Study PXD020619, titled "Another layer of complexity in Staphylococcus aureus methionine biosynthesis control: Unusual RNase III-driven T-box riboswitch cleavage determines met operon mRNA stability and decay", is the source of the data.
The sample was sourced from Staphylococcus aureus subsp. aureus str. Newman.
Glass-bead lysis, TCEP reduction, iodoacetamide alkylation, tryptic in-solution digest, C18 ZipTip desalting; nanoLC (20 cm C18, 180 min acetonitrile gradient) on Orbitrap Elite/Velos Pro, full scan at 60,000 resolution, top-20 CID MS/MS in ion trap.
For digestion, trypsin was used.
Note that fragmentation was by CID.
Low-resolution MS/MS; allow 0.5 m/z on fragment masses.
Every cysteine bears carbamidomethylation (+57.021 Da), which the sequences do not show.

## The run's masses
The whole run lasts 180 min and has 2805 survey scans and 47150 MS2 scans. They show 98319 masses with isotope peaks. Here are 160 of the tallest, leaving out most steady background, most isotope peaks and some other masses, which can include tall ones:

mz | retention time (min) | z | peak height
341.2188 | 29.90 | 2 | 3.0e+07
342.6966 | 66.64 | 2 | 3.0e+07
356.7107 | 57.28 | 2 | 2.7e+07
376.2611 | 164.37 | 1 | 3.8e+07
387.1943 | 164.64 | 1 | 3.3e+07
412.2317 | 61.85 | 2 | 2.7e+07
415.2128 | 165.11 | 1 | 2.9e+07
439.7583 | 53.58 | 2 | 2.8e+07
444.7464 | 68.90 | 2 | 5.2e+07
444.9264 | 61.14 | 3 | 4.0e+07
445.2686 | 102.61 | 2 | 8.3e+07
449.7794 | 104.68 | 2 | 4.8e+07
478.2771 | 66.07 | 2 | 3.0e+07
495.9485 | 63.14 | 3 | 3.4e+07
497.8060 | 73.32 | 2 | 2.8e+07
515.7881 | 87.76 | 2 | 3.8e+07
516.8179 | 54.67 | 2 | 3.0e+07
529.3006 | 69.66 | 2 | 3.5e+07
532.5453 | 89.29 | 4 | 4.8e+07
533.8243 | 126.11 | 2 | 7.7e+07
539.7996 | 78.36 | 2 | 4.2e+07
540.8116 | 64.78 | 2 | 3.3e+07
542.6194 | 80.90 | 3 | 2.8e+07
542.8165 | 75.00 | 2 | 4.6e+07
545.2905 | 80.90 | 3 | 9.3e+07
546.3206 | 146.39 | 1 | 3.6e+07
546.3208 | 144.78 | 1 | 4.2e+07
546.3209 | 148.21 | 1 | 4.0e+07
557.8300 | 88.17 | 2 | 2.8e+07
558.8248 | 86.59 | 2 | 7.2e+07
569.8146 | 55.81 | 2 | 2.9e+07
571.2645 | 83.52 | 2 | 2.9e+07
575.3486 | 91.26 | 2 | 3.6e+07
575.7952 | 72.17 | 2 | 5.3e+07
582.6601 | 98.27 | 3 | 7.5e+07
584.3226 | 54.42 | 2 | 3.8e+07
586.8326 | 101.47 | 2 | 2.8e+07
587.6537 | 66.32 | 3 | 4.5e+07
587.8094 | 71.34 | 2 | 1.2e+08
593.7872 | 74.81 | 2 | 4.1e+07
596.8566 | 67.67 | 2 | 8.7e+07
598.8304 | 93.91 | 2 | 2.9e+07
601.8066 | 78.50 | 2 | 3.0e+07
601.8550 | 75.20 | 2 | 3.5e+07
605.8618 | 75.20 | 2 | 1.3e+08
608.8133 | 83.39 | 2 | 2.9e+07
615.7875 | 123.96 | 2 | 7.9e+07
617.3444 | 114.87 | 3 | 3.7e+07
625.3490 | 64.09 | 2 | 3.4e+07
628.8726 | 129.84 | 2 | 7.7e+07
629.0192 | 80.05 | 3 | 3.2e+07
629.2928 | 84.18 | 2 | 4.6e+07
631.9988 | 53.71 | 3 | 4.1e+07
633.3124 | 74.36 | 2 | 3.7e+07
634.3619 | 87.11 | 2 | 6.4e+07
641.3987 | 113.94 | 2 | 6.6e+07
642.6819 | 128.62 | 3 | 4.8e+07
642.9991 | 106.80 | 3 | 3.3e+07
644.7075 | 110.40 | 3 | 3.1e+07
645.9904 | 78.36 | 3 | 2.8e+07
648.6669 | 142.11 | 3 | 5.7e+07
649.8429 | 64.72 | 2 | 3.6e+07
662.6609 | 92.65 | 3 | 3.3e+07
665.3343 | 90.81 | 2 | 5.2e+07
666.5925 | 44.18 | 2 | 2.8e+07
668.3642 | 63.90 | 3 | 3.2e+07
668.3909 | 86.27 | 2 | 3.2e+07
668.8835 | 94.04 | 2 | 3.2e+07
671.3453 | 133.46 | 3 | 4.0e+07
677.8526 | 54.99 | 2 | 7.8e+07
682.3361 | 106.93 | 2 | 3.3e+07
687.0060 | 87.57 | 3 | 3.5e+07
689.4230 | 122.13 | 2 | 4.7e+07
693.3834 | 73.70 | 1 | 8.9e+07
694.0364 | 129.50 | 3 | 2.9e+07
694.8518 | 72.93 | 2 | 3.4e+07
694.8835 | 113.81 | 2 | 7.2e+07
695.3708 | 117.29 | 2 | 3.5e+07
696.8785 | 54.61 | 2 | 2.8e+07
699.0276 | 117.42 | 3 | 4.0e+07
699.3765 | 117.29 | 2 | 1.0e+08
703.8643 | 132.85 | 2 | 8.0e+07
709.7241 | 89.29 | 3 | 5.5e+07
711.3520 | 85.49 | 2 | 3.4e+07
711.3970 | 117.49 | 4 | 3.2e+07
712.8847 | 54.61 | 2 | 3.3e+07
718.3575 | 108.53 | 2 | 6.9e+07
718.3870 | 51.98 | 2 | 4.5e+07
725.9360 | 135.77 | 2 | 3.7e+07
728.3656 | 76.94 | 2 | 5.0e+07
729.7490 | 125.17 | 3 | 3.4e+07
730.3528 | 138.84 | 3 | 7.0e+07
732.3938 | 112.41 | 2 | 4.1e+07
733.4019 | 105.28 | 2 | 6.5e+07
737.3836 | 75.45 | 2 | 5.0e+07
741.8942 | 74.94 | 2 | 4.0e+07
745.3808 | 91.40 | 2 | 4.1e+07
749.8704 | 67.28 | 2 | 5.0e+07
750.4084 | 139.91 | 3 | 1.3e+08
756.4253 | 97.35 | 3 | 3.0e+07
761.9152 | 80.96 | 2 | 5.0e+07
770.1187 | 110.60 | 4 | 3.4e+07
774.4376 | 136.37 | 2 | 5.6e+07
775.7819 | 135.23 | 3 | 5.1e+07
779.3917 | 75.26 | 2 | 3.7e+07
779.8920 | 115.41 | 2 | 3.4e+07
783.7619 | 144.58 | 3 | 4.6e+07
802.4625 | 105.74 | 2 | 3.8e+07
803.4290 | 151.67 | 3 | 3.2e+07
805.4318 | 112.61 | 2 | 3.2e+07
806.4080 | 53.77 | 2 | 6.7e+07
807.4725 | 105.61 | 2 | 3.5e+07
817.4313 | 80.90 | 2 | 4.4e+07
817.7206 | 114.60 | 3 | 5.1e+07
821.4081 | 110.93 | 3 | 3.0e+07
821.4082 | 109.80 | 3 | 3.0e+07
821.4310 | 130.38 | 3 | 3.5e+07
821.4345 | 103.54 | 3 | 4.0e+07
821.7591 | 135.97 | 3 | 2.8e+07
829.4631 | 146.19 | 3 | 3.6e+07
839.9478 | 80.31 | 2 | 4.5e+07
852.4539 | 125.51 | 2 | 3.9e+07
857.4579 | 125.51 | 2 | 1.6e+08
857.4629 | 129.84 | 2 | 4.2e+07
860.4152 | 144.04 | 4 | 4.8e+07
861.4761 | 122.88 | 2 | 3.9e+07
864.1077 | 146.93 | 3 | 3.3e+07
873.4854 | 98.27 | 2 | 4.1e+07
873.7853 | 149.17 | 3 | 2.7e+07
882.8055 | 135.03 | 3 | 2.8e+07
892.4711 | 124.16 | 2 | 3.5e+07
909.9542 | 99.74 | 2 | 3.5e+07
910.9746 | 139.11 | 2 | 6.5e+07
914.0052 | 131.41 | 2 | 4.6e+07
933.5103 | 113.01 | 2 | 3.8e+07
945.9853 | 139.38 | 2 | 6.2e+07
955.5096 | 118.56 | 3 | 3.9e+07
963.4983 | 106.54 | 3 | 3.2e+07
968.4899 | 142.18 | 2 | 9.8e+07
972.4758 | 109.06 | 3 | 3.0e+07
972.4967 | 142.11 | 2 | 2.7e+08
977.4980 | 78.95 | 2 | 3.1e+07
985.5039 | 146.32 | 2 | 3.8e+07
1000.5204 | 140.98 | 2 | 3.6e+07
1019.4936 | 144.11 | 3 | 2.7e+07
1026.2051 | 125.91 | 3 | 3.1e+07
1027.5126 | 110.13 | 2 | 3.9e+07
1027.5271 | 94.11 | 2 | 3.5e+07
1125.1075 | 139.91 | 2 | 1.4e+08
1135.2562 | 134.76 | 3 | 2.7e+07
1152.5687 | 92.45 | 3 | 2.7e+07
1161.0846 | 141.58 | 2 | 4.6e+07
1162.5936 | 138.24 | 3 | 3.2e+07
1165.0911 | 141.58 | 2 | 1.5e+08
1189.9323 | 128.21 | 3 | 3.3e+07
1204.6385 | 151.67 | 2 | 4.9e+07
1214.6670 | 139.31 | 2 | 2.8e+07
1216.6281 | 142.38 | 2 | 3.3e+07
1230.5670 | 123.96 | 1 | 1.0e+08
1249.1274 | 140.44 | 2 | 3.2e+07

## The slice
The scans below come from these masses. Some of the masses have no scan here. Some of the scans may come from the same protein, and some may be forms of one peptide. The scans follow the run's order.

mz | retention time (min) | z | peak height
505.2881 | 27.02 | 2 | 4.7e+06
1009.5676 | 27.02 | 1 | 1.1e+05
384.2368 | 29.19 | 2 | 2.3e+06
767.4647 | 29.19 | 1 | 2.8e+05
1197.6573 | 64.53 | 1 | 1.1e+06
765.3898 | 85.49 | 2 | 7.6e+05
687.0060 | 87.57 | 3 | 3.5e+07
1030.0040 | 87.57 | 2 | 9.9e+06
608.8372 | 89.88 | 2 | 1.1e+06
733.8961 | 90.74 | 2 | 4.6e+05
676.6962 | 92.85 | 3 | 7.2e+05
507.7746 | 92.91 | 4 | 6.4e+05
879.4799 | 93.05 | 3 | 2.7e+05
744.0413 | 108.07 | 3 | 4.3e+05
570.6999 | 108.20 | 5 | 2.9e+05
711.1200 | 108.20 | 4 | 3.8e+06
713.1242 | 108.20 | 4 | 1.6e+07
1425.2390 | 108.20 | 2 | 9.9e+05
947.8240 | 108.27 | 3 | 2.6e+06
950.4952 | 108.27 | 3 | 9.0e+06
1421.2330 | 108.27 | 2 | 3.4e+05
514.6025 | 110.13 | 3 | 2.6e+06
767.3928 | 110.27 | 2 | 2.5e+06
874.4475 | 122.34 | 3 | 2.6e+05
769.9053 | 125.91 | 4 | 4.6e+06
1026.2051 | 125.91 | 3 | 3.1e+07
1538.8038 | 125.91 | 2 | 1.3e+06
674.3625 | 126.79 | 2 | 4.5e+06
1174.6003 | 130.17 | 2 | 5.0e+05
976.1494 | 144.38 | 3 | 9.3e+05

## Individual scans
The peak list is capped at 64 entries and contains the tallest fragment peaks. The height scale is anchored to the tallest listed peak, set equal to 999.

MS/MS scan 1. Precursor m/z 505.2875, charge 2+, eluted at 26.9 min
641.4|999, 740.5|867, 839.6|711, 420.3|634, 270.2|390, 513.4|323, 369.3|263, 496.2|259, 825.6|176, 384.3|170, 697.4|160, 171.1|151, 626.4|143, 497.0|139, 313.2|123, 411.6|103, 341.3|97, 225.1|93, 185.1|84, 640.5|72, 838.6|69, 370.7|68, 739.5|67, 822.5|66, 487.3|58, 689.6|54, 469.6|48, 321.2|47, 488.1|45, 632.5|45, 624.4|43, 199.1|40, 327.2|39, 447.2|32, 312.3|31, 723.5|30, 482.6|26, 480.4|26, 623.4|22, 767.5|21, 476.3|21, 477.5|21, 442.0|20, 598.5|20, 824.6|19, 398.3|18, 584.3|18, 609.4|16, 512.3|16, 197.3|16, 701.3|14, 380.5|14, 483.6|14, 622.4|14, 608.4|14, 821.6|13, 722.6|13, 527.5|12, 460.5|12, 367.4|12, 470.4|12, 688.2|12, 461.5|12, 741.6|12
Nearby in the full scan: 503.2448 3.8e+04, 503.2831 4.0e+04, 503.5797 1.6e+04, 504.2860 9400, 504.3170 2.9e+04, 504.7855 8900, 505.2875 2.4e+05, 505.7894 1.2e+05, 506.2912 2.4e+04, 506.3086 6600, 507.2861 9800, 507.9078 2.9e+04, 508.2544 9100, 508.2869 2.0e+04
Assignments:
185.1	y1
313.2	y2
384.3	y3
513.4	y4
641.4	y5
321.2	y5(2+)
740.5	y6
370.7	y6(2+)
839.6	y7
420.3	y7(2+)
171.1	b2
270.2	b3
369.3	b4
626.4	b6
697.4	b7
825.6	b8
623.4	y5-18
624.4	y5-17
723.5	y6-17
822.5	y7-17
480.4	b5-17
341.3	a4
741.6	y6 13C
Suggested sequence: AVVVQEAQR(+10)
Chance of being right: 99%

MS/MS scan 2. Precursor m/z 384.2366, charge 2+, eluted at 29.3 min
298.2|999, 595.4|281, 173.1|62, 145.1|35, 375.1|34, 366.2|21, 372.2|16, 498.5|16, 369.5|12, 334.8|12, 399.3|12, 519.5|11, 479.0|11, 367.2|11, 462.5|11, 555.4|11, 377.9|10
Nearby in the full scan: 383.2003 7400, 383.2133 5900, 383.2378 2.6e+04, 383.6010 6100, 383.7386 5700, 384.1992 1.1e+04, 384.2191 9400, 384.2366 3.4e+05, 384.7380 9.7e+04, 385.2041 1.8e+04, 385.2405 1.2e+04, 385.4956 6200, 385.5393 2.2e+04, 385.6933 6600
Assignments:
298.2	y2
595.4	y5
173.1	b2
145.1	a2
375.1	prec-18(2+)
Suggested sequence: TAPVTIR(+10)
Chance of being right: 98%

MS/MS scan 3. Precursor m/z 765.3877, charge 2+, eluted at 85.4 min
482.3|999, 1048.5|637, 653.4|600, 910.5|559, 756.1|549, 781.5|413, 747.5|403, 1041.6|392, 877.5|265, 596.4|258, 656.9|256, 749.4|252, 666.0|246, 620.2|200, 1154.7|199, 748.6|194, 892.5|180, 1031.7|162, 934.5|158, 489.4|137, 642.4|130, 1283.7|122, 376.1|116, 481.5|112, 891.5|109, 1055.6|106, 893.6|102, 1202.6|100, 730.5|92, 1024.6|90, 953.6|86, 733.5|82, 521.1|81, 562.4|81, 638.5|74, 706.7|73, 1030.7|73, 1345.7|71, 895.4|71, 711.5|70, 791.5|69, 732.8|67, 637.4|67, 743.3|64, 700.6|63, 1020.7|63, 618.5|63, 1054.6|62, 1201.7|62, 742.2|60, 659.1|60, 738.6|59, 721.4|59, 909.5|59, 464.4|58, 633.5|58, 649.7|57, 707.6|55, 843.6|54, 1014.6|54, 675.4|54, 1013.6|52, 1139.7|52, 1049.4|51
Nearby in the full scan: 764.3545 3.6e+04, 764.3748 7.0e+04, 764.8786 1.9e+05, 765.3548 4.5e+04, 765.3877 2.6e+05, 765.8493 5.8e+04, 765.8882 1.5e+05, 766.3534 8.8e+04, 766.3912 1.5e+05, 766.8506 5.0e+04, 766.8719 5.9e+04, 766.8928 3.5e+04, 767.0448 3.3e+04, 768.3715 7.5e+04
Assignments:
482.3	y4
596.4	y5
653.4	y6
781.5	y7
910.5	y8
1041.6	y9
1154.7	y10
1283.7	y11
642.4	y11(2+)
376.1	b3
489.4	b4
620.2	b5
749.4	b6
877.5	b7
934.5	b8
1048.5	b9
1345.7	b12
464.4	y4-18
892.5	y8-18
721.4	a6
756.1	prec-18(2+)
893.6	y8-18 13C
1049.4	b9 13C
Suggested sequence: FVELMEQGNPSLR(+10)
Chance of being right: 99%

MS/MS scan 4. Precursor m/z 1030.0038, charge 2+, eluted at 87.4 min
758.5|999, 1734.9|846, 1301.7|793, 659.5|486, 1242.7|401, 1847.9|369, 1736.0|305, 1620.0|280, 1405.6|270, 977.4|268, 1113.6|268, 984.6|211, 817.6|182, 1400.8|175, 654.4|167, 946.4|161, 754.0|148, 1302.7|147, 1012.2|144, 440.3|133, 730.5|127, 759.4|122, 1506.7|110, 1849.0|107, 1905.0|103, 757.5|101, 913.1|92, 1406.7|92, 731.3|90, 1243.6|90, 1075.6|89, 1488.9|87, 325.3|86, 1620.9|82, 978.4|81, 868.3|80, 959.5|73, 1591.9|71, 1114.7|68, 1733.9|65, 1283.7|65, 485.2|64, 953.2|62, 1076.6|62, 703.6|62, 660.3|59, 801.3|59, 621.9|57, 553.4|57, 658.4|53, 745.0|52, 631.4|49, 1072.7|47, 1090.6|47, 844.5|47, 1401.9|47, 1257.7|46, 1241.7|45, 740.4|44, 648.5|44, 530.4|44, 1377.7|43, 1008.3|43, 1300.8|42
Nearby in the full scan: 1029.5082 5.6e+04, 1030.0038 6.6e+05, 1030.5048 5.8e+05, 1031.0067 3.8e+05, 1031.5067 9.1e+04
Assignments:
325.3	y3
440.3	y4
553.4	y5
654.4	y6
817.6	y7
946.4	y8
1075.6	y9
1301.7	y11
1400.8	y12
913.1	y15(2+)
530.4	b4
659.5	b5
758.5	b6
984.6	b8
1113.6	b9
1242.7	b10
621.9	b10(2+)
1405.6	b11
703.6	b11(2+)
1506.7	b12
754.0	b12(2+)
1620.0	b13
1734.9	b14
868.3	b14(2+)
1847.9	b15
1905.0	b16
953.2	b16(2+)
1283.7	y11-18
740.4	b6-18
1488.9	b12-18
631.4	a5
730.5	a6
1377.7	a11
1591.9	a13
660.3	b5 13C
759.4	b6 13C
1076.6	y9 13C
1114.7	b9 13C
1243.6	b10 13C
1302.7	y11 13C
1401.9	y12 13C
1406.7	b11 13C
1620.9	b13 13C
1736.0	b14 13C
1849.0	b15 13C
Suggested sequence: SFR(+10)EEVPEEEYTIDIGK(+8)
Chance of being right: 99%

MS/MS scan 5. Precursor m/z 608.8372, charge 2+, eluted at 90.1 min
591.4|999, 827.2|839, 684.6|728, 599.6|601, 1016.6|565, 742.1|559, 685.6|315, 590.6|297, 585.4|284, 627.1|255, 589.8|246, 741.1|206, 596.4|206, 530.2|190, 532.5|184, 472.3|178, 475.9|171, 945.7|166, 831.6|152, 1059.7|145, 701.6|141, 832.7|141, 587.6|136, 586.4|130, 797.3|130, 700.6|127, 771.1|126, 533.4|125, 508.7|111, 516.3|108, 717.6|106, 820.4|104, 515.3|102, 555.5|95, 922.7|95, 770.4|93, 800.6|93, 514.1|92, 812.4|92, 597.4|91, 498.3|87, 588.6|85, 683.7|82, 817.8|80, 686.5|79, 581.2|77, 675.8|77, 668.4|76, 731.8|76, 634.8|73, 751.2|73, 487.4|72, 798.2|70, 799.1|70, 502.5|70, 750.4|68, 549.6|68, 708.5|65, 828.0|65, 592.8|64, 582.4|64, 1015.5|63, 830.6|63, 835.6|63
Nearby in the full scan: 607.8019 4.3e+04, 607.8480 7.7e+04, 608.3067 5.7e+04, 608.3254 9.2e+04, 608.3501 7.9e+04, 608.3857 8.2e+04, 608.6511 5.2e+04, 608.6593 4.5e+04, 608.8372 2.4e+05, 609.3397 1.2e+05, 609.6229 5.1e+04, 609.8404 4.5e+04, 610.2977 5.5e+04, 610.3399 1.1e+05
Assignments:
472.3	y4
585.4	y5
684.6	y6
831.6	y7
945.7	y8
1016.6	y9
515.3	b5-18
516.3	b5-17
717.6	a7
599.6	prec-18(2+)
586.4	y5 13C
685.6	y6 13C
Suggested sequence: SIANFVIDTTK(+8)
Chance of being right: 99%

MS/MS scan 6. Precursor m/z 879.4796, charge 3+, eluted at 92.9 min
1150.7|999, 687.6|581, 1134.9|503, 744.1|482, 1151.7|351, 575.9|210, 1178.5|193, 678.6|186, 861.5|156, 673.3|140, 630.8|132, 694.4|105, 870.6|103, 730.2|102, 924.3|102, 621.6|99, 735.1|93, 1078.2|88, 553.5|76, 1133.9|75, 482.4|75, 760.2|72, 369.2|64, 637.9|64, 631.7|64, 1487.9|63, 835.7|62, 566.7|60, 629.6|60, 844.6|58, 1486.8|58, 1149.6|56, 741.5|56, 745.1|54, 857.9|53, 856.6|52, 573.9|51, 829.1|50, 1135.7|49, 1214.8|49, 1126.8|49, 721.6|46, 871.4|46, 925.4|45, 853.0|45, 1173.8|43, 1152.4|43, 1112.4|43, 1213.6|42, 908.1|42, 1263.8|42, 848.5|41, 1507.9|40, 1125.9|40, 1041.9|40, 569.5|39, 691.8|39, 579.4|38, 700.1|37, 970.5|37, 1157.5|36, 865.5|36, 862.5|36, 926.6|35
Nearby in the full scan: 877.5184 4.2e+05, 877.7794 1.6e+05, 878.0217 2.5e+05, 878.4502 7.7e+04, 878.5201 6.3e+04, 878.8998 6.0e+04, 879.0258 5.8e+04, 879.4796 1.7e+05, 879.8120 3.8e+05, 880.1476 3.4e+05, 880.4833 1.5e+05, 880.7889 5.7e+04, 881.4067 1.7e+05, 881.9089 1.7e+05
Assignments:
369.2	y3
482.4	y4
1150.7	y10
575.9	y10(2+)
1263.8	y11
630.8	b12(2+)
687.6	b13(2+)
1486.8	b14
744.1	b14(2+)
1078.2	b20(2+)
1134.9	b21(2+)
1178.5	b22(2+)
678.6	b13-18(2+)
735.1	b14-18(2+)
1151.7	y10 13C
Suggested sequence: QIVQAHPMGGIQIIPETNQVISPR(+10)
Chance of being right: 90%

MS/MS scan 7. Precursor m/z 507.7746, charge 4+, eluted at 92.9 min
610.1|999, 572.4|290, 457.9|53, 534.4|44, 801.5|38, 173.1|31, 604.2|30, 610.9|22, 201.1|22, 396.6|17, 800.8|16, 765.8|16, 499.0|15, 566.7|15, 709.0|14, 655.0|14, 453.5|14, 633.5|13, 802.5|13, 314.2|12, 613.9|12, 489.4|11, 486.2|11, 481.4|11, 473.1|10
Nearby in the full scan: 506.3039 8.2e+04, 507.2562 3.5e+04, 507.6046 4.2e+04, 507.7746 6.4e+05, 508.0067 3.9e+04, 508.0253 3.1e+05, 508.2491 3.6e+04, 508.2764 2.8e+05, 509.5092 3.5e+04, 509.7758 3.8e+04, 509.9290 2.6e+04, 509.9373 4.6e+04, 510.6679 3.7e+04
Assignments:
534.4	y13(3+)
572.4	y14(3+)
610.1	y15(3+)
201.1	b2
173.1	a2
Suggested sequence: SLINAINDER(+10)EHLSQIR(+10)
Chance of being right: 99%

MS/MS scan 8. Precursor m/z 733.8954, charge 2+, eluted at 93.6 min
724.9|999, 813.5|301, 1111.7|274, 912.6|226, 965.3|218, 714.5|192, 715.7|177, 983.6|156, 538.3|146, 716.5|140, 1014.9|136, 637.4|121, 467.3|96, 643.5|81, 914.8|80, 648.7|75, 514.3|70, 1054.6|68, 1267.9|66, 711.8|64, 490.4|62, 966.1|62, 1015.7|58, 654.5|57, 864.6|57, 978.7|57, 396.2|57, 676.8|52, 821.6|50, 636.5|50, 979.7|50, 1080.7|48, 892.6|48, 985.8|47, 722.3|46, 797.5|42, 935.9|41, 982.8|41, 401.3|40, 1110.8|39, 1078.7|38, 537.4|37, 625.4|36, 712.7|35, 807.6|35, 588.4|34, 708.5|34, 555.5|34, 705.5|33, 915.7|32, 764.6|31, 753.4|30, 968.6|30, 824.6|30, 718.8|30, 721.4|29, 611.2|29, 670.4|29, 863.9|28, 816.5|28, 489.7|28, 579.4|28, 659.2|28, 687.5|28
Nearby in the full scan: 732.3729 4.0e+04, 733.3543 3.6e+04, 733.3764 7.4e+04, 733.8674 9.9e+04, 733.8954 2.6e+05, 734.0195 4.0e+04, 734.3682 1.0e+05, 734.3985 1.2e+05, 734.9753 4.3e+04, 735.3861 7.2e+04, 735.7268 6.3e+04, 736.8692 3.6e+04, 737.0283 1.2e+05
Assignments:
401.3	y3
514.3	y4
643.5	y5
714.5	y6
813.5	y7
912.6	y8
983.6	y9
1054.6	y10
1111.7	y11
1267.9	y13
555.5	b7
654.5	b8
824.6	b10
396.2	b5-17
467.3	b6-17
537.4	b7-18
538.3	b7-17
636.5	b8-18
637.4	b8-17
807.6	b10-17
724.9	prec-18(2+)
Suggested sequence: QAGVGAAVVAELSER(+10)
Chance of being right: 99%

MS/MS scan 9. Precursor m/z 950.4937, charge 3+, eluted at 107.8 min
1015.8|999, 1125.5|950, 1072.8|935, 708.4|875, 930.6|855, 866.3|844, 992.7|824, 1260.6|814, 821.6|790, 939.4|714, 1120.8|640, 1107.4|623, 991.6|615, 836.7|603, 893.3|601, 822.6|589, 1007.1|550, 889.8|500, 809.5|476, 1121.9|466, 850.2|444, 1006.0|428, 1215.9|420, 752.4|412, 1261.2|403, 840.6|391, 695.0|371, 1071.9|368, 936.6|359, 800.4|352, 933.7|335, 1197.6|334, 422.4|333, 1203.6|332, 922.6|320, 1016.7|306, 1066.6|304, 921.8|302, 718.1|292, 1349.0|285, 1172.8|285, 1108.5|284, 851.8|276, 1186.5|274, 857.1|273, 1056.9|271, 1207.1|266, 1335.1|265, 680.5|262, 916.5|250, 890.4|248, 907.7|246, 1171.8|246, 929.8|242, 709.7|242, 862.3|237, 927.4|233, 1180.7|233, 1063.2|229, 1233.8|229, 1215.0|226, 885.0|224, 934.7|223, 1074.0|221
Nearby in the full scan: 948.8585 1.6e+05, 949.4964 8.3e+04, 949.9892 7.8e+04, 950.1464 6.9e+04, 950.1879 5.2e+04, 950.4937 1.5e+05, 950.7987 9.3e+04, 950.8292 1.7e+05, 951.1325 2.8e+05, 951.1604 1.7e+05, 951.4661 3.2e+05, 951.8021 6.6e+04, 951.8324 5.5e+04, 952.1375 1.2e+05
Assignments:
422.4	y4
708.4	y7
821.6	y8
991.6	y10
1120.8	y11
1233.8	y12
1066.6	b11
929.8	b18(2+)
1071.9	b21(2+)
1107.4	b22(2+)
1215.0	b24(2+)
840.6	b9 or y25(3+)
1121.9	y11 13C
Suggested sequence: SPFGGGVHTPELHADNLEGILAQSPGLK(+8)
Chance of being right: 90%

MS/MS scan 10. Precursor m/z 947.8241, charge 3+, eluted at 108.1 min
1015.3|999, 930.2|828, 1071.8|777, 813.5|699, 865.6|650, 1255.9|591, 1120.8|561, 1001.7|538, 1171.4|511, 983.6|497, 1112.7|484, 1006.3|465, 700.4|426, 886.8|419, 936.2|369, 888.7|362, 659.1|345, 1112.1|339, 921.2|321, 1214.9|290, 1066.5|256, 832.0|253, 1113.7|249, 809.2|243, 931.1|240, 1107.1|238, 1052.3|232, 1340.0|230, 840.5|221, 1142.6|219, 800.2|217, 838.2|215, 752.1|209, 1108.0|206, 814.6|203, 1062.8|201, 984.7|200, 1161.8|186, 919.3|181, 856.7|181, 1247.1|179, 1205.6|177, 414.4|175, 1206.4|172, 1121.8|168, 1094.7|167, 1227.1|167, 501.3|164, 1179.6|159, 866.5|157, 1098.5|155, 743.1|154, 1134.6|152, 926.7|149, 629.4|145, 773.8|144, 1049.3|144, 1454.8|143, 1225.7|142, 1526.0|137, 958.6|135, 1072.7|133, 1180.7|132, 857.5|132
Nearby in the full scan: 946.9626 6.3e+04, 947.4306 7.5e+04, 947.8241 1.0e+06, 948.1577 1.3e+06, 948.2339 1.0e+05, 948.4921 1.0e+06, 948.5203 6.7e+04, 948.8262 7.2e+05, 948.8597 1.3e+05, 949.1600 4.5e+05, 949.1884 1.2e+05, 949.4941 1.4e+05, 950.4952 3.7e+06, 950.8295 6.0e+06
Against scan 9, this peptide measures about 8.01 Da lighter. The peaks in common include that scan's b11, b18(2+), b21(2+), b22(2+) and b24(2+). Moved by the same mass: scan 9's y4 to 414.4, y7 to 700.4, y8 to 813.5, y10 to 983.6, y11 to 1112.7.
Assignments:
414.4	y4
501.3	y5
629.4	y6
700.4	y7
813.5	y8
926.7	y9
983.6	y10
1112.7	y11
1225.7	y12
1454.8	y14
832.0	y16(2+)
888.7	y17(2+)
1001.7	y19(2+)
1052.3	y20(2+)
1120.8	y21(2+)
1227.1	y24(2+)
1255.9	y25(2+)
886.8	y26(3+)
840.5	b9
1066.5	b11
1179.6	b12
659.1	b13(2+)
752.1	b15(2+)
809.2	b16(2+)
865.6	b17(2+)
930.2	b18(2+)
958.6	b19(2+)
1015.3	b20(2+)
1071.8	b21(2+)
1107.1	b22(2+)
1171.4	b23(2+)
1214.9	b24(2+)
1094.7	y11-18
743.1	b15-18(2+)
856.7	b17-18(2+)
921.2	b18-18(2+)
1006.3	b20-18(2+)
1062.8	b21-18(2+)
1205.6	b24-18(2+)
814.6	y8 13C
984.7	y10 13C
1113.7	y11 13C
1180.7	b12 13C
Suggested sequence: SPFGGGVHTPELHADNLEGILAQSPGLK
Chance of being right: 99%

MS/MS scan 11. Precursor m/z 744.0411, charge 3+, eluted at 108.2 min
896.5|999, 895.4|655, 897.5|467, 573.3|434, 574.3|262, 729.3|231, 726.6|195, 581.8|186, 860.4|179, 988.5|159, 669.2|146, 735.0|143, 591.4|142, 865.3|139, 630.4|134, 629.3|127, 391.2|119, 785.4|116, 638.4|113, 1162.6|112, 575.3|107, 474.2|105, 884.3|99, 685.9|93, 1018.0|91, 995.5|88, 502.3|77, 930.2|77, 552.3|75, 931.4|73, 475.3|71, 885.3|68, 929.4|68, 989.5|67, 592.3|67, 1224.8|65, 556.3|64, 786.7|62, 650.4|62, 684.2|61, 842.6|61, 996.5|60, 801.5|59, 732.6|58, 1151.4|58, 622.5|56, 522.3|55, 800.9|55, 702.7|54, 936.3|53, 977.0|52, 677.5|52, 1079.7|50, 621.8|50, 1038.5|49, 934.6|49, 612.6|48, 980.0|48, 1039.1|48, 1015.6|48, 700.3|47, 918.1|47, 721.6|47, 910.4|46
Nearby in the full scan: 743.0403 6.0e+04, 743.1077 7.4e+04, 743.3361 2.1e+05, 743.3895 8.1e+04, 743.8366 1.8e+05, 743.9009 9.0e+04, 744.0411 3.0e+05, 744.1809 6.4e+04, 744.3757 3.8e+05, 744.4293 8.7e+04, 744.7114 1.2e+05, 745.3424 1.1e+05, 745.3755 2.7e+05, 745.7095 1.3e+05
Assignments:
502.3	y4
630.4	y5
729.3	y6
860.4	y7
931.4	y8
988.5	y9
552.3	b5
1079.7	b10
621.8	b11(2+)
650.4	b12(2+)
685.9	b13(2+)
800.9	b15(2+)
989.5	y9 13C
Suggested sequence: K(+8)EGNDISIITYGAMVQESMK(+8)
Chance of being right: 99%

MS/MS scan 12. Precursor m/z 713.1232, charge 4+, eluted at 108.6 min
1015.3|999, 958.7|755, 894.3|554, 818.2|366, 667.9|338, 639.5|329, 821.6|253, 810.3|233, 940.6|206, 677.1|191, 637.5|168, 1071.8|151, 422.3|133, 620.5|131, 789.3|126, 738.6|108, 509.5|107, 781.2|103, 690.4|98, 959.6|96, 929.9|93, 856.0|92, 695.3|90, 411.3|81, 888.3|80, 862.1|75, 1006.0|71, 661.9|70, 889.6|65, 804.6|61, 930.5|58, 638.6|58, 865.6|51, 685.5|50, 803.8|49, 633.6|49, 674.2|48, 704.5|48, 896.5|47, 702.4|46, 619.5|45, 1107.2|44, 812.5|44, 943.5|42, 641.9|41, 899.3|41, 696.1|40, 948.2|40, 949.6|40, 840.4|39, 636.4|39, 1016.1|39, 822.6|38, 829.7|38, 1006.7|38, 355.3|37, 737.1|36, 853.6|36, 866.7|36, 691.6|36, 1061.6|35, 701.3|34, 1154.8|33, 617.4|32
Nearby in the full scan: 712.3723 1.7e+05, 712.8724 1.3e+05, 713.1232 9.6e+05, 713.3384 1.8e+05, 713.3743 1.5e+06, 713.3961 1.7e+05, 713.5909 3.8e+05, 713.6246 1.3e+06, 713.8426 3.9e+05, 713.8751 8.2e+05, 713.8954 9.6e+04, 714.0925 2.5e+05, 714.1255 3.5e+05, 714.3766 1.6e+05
Same neutral mass as scan 9, at another charge. The peaks in common include scan 9's b18(2+), b21(2+), b22(2+), y4 and y8.
Assignments:
422.3	y4
509.5	y5
637.5	y6
821.6	y8
411.3	y8(2+)
840.4	b9
865.6	b17(2+)
929.9	b18(2+)
958.7	b19(2+)
639.5	b19(3+)
1015.3	b20(2+)
677.1	b20(3+)
1071.8	b21(2+)
1107.2	b22(2+)
738.6	b22(3+)
781.2	b23(3+)
810.3	b24(3+)
690.4	y7-18
620.5	y6-17 or b18(3+)
638.6	y6 13C
691.6	y7-18 13C
822.6	y8 13C
Suggested sequence: SPFGGGVHTPELHADNLEGILAQSPGLK(+8)
Chance of being right: 99%

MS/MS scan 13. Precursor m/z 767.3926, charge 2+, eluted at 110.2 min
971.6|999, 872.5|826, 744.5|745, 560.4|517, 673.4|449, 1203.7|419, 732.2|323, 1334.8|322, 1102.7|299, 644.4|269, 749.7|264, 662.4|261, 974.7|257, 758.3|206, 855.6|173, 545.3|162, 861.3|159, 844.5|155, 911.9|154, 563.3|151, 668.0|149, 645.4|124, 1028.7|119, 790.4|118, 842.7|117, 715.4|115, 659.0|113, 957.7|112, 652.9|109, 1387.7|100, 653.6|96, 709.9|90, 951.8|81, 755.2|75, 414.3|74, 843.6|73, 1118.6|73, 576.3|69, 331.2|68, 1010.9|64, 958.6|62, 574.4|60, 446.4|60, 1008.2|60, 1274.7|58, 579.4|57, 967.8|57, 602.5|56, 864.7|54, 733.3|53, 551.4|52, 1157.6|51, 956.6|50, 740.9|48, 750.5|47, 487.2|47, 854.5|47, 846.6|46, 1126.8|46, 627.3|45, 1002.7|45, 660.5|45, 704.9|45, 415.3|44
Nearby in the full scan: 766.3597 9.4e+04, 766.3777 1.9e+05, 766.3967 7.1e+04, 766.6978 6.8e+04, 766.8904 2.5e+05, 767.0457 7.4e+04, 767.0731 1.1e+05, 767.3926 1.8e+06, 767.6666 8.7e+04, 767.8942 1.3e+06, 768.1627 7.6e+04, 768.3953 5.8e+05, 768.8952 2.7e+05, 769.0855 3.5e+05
Assignments:
446.4	y4
560.4	y5
673.4	y6
744.5	y7
872.5	y8
971.6	y9
1102.7	y10
1203.7	y11
602.5	y11(2+)
1334.8	y12
668.0	y12(2+)
732.2	y13(2+)
563.3	b5
662.4	b6
790.4	b7
861.3	b8
974.7	b9
1274.7	b12
1387.7	b13
854.5	y8-18
855.6	y8-17
659.0	y12-18(2+)
414.3	b4-18
545.3	b5-18
644.4	b6-18
844.5	b8-17
956.6	b9-18
758.3	prec-18(2+)
Suggested sequence: AQMTMVQAINDALK
Chance of being right: 99%

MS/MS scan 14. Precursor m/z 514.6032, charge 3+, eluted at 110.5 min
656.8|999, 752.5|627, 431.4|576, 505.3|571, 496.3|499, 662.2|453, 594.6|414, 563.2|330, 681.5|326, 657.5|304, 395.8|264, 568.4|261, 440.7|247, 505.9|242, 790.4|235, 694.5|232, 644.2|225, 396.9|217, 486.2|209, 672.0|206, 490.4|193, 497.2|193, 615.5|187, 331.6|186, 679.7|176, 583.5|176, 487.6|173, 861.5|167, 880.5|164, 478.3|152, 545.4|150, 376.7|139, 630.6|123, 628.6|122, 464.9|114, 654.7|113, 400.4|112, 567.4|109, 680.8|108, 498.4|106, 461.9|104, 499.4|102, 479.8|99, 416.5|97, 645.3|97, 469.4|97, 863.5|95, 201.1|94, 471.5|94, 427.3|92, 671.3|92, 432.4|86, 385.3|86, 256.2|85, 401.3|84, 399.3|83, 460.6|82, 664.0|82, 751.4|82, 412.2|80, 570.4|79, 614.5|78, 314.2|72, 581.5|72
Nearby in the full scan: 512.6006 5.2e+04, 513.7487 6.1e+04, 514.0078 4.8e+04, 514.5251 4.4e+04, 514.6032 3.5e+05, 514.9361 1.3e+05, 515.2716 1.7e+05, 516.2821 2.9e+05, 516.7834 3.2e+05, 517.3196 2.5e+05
Against scan 13, the neutral mass is about 8.02 Da heavier. Recurring here: scan 13's b5, b6, b7 and b8. Moved by the same mass, divided by the ion's charge: scan 13's y5 to 568.4, y6 to 681.5, y7 to 752.5, y8 to 880.5, y12(2+) to 672.0.
Assignments:
568.4	y5
681.5	y6
752.5	y7
376.7	y7(2+)
880.5	y8
490.4	y9(2+)
672.0	y12(2+)
563.2	b5
662.2	b6
790.4	b7
395.8	b7(2+)
861.5	b8
431.4	b8(2+)
694.5	b13(2+)
314.2	b3-17
Suggested sequence: AQMTMVQAINDALK(+8)
Chance of being right: 99%

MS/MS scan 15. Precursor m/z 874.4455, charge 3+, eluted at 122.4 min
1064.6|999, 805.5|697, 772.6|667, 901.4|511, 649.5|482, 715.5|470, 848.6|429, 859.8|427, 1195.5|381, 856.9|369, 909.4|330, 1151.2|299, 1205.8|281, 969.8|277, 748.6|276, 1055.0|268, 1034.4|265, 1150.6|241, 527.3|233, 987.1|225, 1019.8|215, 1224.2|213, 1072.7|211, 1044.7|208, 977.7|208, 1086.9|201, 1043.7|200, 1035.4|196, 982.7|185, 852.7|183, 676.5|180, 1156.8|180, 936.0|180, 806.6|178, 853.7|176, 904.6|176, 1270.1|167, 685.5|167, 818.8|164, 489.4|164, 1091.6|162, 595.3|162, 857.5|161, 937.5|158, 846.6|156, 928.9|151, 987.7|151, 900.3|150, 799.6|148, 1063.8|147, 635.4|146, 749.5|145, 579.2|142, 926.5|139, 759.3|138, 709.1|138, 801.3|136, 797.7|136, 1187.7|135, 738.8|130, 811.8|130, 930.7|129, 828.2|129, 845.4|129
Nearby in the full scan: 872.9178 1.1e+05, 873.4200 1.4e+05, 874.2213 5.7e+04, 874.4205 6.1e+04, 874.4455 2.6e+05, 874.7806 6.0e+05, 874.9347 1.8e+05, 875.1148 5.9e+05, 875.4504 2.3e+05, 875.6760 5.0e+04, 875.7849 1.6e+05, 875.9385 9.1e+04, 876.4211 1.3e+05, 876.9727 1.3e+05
Assignments:
649.5	y6
748.6	y7
805.5	y8
904.6	y9
1019.8	y10
1205.8	y12
1043.7	b9
1156.8	b10
579.2	b10(2+)
635.4	b11(2+)
709.1	b12(2+)
859.8	b15(2+)
909.4	b16(2+)
987.1	b18(2+)
1072.7	b20(2+)
1150.6	b22(2+)
1224.2	b23(2+)
926.5	b8-18
749.5	y7 13C
806.6	y8 13C
Suggested sequence: TELKNDQDVLIFGEDVGVNGGVFR
Chance of being right: 99%

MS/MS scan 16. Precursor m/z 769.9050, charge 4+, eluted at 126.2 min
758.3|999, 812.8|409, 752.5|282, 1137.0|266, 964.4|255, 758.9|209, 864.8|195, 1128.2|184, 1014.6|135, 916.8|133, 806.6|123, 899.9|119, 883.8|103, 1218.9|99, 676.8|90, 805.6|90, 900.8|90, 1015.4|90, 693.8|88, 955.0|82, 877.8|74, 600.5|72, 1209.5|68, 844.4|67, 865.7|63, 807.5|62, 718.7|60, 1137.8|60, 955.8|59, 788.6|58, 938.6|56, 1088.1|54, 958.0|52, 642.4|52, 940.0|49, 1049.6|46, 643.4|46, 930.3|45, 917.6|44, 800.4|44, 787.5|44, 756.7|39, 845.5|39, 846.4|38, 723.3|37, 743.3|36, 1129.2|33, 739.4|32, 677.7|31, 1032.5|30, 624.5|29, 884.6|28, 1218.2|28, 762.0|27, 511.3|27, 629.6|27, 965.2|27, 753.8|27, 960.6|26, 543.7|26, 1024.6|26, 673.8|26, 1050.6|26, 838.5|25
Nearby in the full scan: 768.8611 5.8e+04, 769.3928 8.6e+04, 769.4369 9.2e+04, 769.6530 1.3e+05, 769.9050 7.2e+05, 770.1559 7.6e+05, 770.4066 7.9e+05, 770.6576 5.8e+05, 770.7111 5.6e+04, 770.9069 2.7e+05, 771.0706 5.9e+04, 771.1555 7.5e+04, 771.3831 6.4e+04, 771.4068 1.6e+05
Assignments:
739.4	y6
693.8	y11(2+)
864.8	y14(2+)
899.9	y15(2+)
964.4	y16(2+)
1014.6	y17(2+)
676.8	y17(3+)
1088.1	y18(2+)
1137.0	y19(2+)
758.3	y19(3+)
812.8	y20(3+)
642.4	b7
805.6	b8
1049.6	b10
955.0	y16-18(2+)
1050.6	b10 13C
Suggested sequence: VAAADTIYPFTQAENVWLPNK(+8)NDIIEK(+8)
Chance of being right: 99%

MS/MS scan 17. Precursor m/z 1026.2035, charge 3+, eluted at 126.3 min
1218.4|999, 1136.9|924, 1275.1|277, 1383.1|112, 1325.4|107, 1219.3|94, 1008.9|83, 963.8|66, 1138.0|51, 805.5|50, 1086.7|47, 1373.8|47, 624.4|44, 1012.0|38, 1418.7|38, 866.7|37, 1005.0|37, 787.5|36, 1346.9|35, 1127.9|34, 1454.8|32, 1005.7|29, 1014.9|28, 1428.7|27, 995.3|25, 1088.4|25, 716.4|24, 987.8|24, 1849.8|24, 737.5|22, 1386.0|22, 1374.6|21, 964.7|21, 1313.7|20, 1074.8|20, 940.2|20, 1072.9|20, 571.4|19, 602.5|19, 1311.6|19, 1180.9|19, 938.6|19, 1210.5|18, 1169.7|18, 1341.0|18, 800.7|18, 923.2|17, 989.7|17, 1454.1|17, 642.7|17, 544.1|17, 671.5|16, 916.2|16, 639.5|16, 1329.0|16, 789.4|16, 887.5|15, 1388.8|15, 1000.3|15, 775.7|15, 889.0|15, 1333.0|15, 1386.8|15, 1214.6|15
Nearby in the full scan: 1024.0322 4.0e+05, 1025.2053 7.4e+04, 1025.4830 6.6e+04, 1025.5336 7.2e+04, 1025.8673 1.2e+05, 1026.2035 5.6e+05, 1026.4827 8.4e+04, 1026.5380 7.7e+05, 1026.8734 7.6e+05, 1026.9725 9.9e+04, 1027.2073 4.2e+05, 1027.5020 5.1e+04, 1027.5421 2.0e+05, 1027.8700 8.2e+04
Same neutral mass as scan 16, at another charge and at about the same time. The peaks in common include scan 16's b8, y17(2+), y18(2+) and y19(2+).
Assignments:
1086.7	y9
1386.0	y11
1014.9	y17(2+)
1088.4	y18(2+)
1136.9	y19(2+)
1218.4	y20(2+)
1325.4	y22(2+)
1383.1	y23(2+)
805.5	b8
1005.7	y17-18(2+)
1373.8	y23-18(2+)
624.4	b7-18
787.5	b8-18
1275.1	y21(2+) or b23-18(2+)
1386.8	y11 13C
Suggested sequence: VAAADTIYPFTQAENVWLPNK(+8)NDIIEK(+8)
Chance of being right: 99%

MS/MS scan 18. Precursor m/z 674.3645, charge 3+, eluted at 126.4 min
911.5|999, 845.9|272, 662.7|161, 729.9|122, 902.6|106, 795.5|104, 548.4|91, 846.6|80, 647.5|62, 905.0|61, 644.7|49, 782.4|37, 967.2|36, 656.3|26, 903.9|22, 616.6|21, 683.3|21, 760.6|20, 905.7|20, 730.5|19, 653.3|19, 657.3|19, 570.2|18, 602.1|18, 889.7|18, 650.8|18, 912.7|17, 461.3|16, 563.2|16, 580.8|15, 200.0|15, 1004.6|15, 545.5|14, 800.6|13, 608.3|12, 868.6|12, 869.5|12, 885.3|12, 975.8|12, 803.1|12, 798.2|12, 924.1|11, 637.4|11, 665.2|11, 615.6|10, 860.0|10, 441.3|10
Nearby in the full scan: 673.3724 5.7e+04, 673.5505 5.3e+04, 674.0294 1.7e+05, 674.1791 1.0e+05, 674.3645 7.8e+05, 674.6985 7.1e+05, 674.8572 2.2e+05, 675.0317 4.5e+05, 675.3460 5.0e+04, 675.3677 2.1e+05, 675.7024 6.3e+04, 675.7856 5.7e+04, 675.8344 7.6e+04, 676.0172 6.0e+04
Assignments:
729.9	y13(2+)
795.5	y14(2+)
845.9	y15(2+)
911.5	y16(2+)
902.6	y16-18(2+)
Suggested sequence: AQMTMVQAINDALK(+8)TELK(+8)
Chance of being right: 90%

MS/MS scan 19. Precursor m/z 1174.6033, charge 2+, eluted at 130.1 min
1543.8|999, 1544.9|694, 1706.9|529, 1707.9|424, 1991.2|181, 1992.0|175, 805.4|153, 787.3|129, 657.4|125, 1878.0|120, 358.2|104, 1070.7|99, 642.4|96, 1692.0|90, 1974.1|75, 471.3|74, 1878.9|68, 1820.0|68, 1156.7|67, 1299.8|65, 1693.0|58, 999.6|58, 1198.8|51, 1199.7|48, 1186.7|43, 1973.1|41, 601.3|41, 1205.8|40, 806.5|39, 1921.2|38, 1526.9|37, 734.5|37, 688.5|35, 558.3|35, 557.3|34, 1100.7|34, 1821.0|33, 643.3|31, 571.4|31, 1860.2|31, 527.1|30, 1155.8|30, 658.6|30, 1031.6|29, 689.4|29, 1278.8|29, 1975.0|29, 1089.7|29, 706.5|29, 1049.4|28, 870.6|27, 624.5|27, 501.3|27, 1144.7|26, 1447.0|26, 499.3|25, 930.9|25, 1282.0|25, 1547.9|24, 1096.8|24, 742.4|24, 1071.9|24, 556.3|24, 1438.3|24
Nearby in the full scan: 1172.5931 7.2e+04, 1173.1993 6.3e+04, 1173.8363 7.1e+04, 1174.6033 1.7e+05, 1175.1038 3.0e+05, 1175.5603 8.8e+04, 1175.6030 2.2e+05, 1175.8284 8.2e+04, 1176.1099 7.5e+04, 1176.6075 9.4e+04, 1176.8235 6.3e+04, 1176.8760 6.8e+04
Against scan 17, this peptide measures about 728.40 Da lighter. Shared peaks include scan 17's b8. Moved by the same mass: scan 17's y9 to 358.2 (y3 here), y11 to 657.4 (y5 here).
Assignments:
358.2	y3
471.3	y4
657.4	y5
870.6	y7
999.6	y8
1070.7	y9
1198.8	y10
1299.8	y11
1447.0	y12
1543.8	y13
1706.9	y14
1820.0	y15
1921.2	y16
1089.7	y19(2+)
642.4	b7
805.4	b8
1049.4	b10
1278.8	b12
1692.0	b16
1878.0	b17
1991.2	b18
1526.9	y13-17
624.5	b7-18
787.3	b8-18
1031.6	b10-18
1973.1	b18-18
1974.1	b18-17
501.3	a6
643.3	b7 13C
658.6	y5 13C
806.5	b8 13C
1071.9	y9 13C
1199.7	y10 13C
1544.9	y13 13C
1693.0	b16 13C
1707.9	y14 13C
1821.0	y15 13C
1878.9	b17 13C
1975.0	b18-17 13C
1992.0	b18 13C
Suggested sequence: VAAADTIYPFTQAENVWLPNK
Chance of being right: 99%

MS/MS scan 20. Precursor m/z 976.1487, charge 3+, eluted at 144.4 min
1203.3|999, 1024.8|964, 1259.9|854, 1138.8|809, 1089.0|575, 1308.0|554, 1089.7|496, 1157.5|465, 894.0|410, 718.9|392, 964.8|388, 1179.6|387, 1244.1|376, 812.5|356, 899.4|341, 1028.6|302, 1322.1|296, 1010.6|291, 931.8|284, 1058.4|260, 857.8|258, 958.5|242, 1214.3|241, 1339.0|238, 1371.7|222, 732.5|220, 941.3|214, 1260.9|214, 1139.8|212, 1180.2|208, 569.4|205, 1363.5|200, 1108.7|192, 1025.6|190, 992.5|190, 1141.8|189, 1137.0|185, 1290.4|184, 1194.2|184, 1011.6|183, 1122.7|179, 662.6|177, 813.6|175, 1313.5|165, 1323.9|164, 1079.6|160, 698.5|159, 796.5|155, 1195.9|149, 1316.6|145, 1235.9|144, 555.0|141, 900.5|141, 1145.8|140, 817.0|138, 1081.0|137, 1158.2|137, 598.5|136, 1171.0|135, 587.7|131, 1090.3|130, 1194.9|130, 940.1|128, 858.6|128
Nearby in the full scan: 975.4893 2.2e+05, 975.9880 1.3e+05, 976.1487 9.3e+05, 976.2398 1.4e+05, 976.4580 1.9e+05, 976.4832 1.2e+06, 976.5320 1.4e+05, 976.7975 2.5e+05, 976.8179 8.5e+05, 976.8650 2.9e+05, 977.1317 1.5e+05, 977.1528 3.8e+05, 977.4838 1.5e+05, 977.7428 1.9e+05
Assignments:
569.4	y4
698.5	y5
812.5	y6
899.4	y7
1028.6	y8
1141.8	y9
1108.7	b10
555.0	b10(2+)
598.5	b11(2+)
1323.9	b12
662.6	b12(2+)
718.9	b13(2+)
1058.4	b19(2+)
1179.6	b21(2+)
1244.1	b22(2+)
1308.0	b23(2+)
1371.7	b24(2+)
813.6	y6 13C
900.5	y7 13C
Suggested sequence: MIVEQVAHTVSQLYDALESNEQQQR(+10)
Chance of being right: 99%

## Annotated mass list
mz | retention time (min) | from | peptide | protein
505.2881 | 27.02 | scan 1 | AVVVQEAQR(+10) | pdhB
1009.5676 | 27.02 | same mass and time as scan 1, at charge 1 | AVVVQEAQR(+10) | pdhB
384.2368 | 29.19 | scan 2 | TAPVTIR(+10) | pdhB
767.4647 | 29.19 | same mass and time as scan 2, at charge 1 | TAPVTIR(+10) | pdhB
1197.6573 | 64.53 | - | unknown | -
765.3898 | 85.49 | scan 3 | FVELMEQGNPSLR(+10) | NWMN_0733
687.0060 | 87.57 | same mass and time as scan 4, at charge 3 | SFR(+10)EEVPEEEYTIDIGK(+8) | pdhB
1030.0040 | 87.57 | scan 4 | SFR(+10)EEVPEEEYTIDIGK(+8) | pdhB
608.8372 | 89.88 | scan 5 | SIANFVIDTTK(+8) | NWMN_0733
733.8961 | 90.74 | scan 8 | QAGVGAAVVAELSER(+10) | pdhB
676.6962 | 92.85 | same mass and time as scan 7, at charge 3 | SLINAINDER(+10)EHLSQIR(+10) | NWMN_0733
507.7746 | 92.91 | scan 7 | SLINAINDER(+10)EHLSQIR(+10) | NWMN_0733
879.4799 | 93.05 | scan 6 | QIVQAHPMGGIQIIPETNQVISPR(+10) | Uncharacterized protein (A0A0H3K928)
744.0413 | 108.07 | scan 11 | K(+8)EGNDISIITYGAMVQESMK(+8) | pdhB
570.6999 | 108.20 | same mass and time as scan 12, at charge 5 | SPFGGGVHTPELHADNLEGILAQSPGLK(+8) | pdhB
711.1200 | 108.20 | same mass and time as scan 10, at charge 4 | SPFGGGVHTPELHADNLEGILAQSPGLK | pdhB
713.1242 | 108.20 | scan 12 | SPFGGGVHTPELHADNLEGILAQSPGLK(+8) | pdhB
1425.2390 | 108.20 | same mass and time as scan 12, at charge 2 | SPFGGGVHTPELHADNLEGILAQSPGLK(+8) | pdhB
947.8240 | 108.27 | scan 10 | SPFGGGVHTPELHADNLEGILAQSPGLK | pdhB
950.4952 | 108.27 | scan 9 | SPFGGGVHTPELHADNLEGILAQSPGLK(+8) | pdhB
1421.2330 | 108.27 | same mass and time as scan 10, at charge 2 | SPFGGGVHTPELHADNLEGILAQSPGLK | pdhB
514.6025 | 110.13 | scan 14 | AQMTMVQAINDALK(+8) | pdhB
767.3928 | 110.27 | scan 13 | AQMTMVQAINDALK | pdhB
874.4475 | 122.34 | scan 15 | TELKNDQDVLIFGEDVGVNGGVFR | pdhB
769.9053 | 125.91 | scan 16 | VAAADTIYPFTQAENVWLPNK(+8)NDIIEK(+8) | pdhB
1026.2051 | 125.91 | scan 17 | VAAADTIYPFTQAENVWLPNK(+8)NDIIEK(+8) | pdhB
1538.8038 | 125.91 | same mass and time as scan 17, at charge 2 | VAAADTIYPFTQAENVWLPNK(+8)NDIIEK(+8) | pdhB
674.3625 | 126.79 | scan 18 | AQMTMVQAINDALK(+8)TELK(+8) | pdhB
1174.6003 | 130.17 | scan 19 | VAAADTIYPFTQAENVWLPNK | pdhB
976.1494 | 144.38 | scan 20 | MIVEQVAHTVSQLYDALESNEQQQR(+10) | Uncharacterized protein (A0A0H3K928)

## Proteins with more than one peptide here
- Scans 1, 2, 4, 8, 9, 10, 11, 12, 13, 14, 15, 16, 17, 18 and 19: 11 peptides of Pyruvate dehydrogenase E1 component subunit beta (pdhB, P0A0A3). These scans cover residues 2-39, 110-144, 179-195, 200-219, 257-280 and 292-318 of its 325 residues.
- Scans 3, 5 and 7: 3 peptides of Nucleotide-binding protein NWMN_0733 (NWMN_0733, A6QF73). These scans cover residues 50-62 and 126-153 of its 303 residues.
- Scans 6 and 20: 2 peptides of Uncharacterized protein (NWMN_1663, A0A0H3K928). These scans cover residues 423-446 and 472-496 of its 500 residues.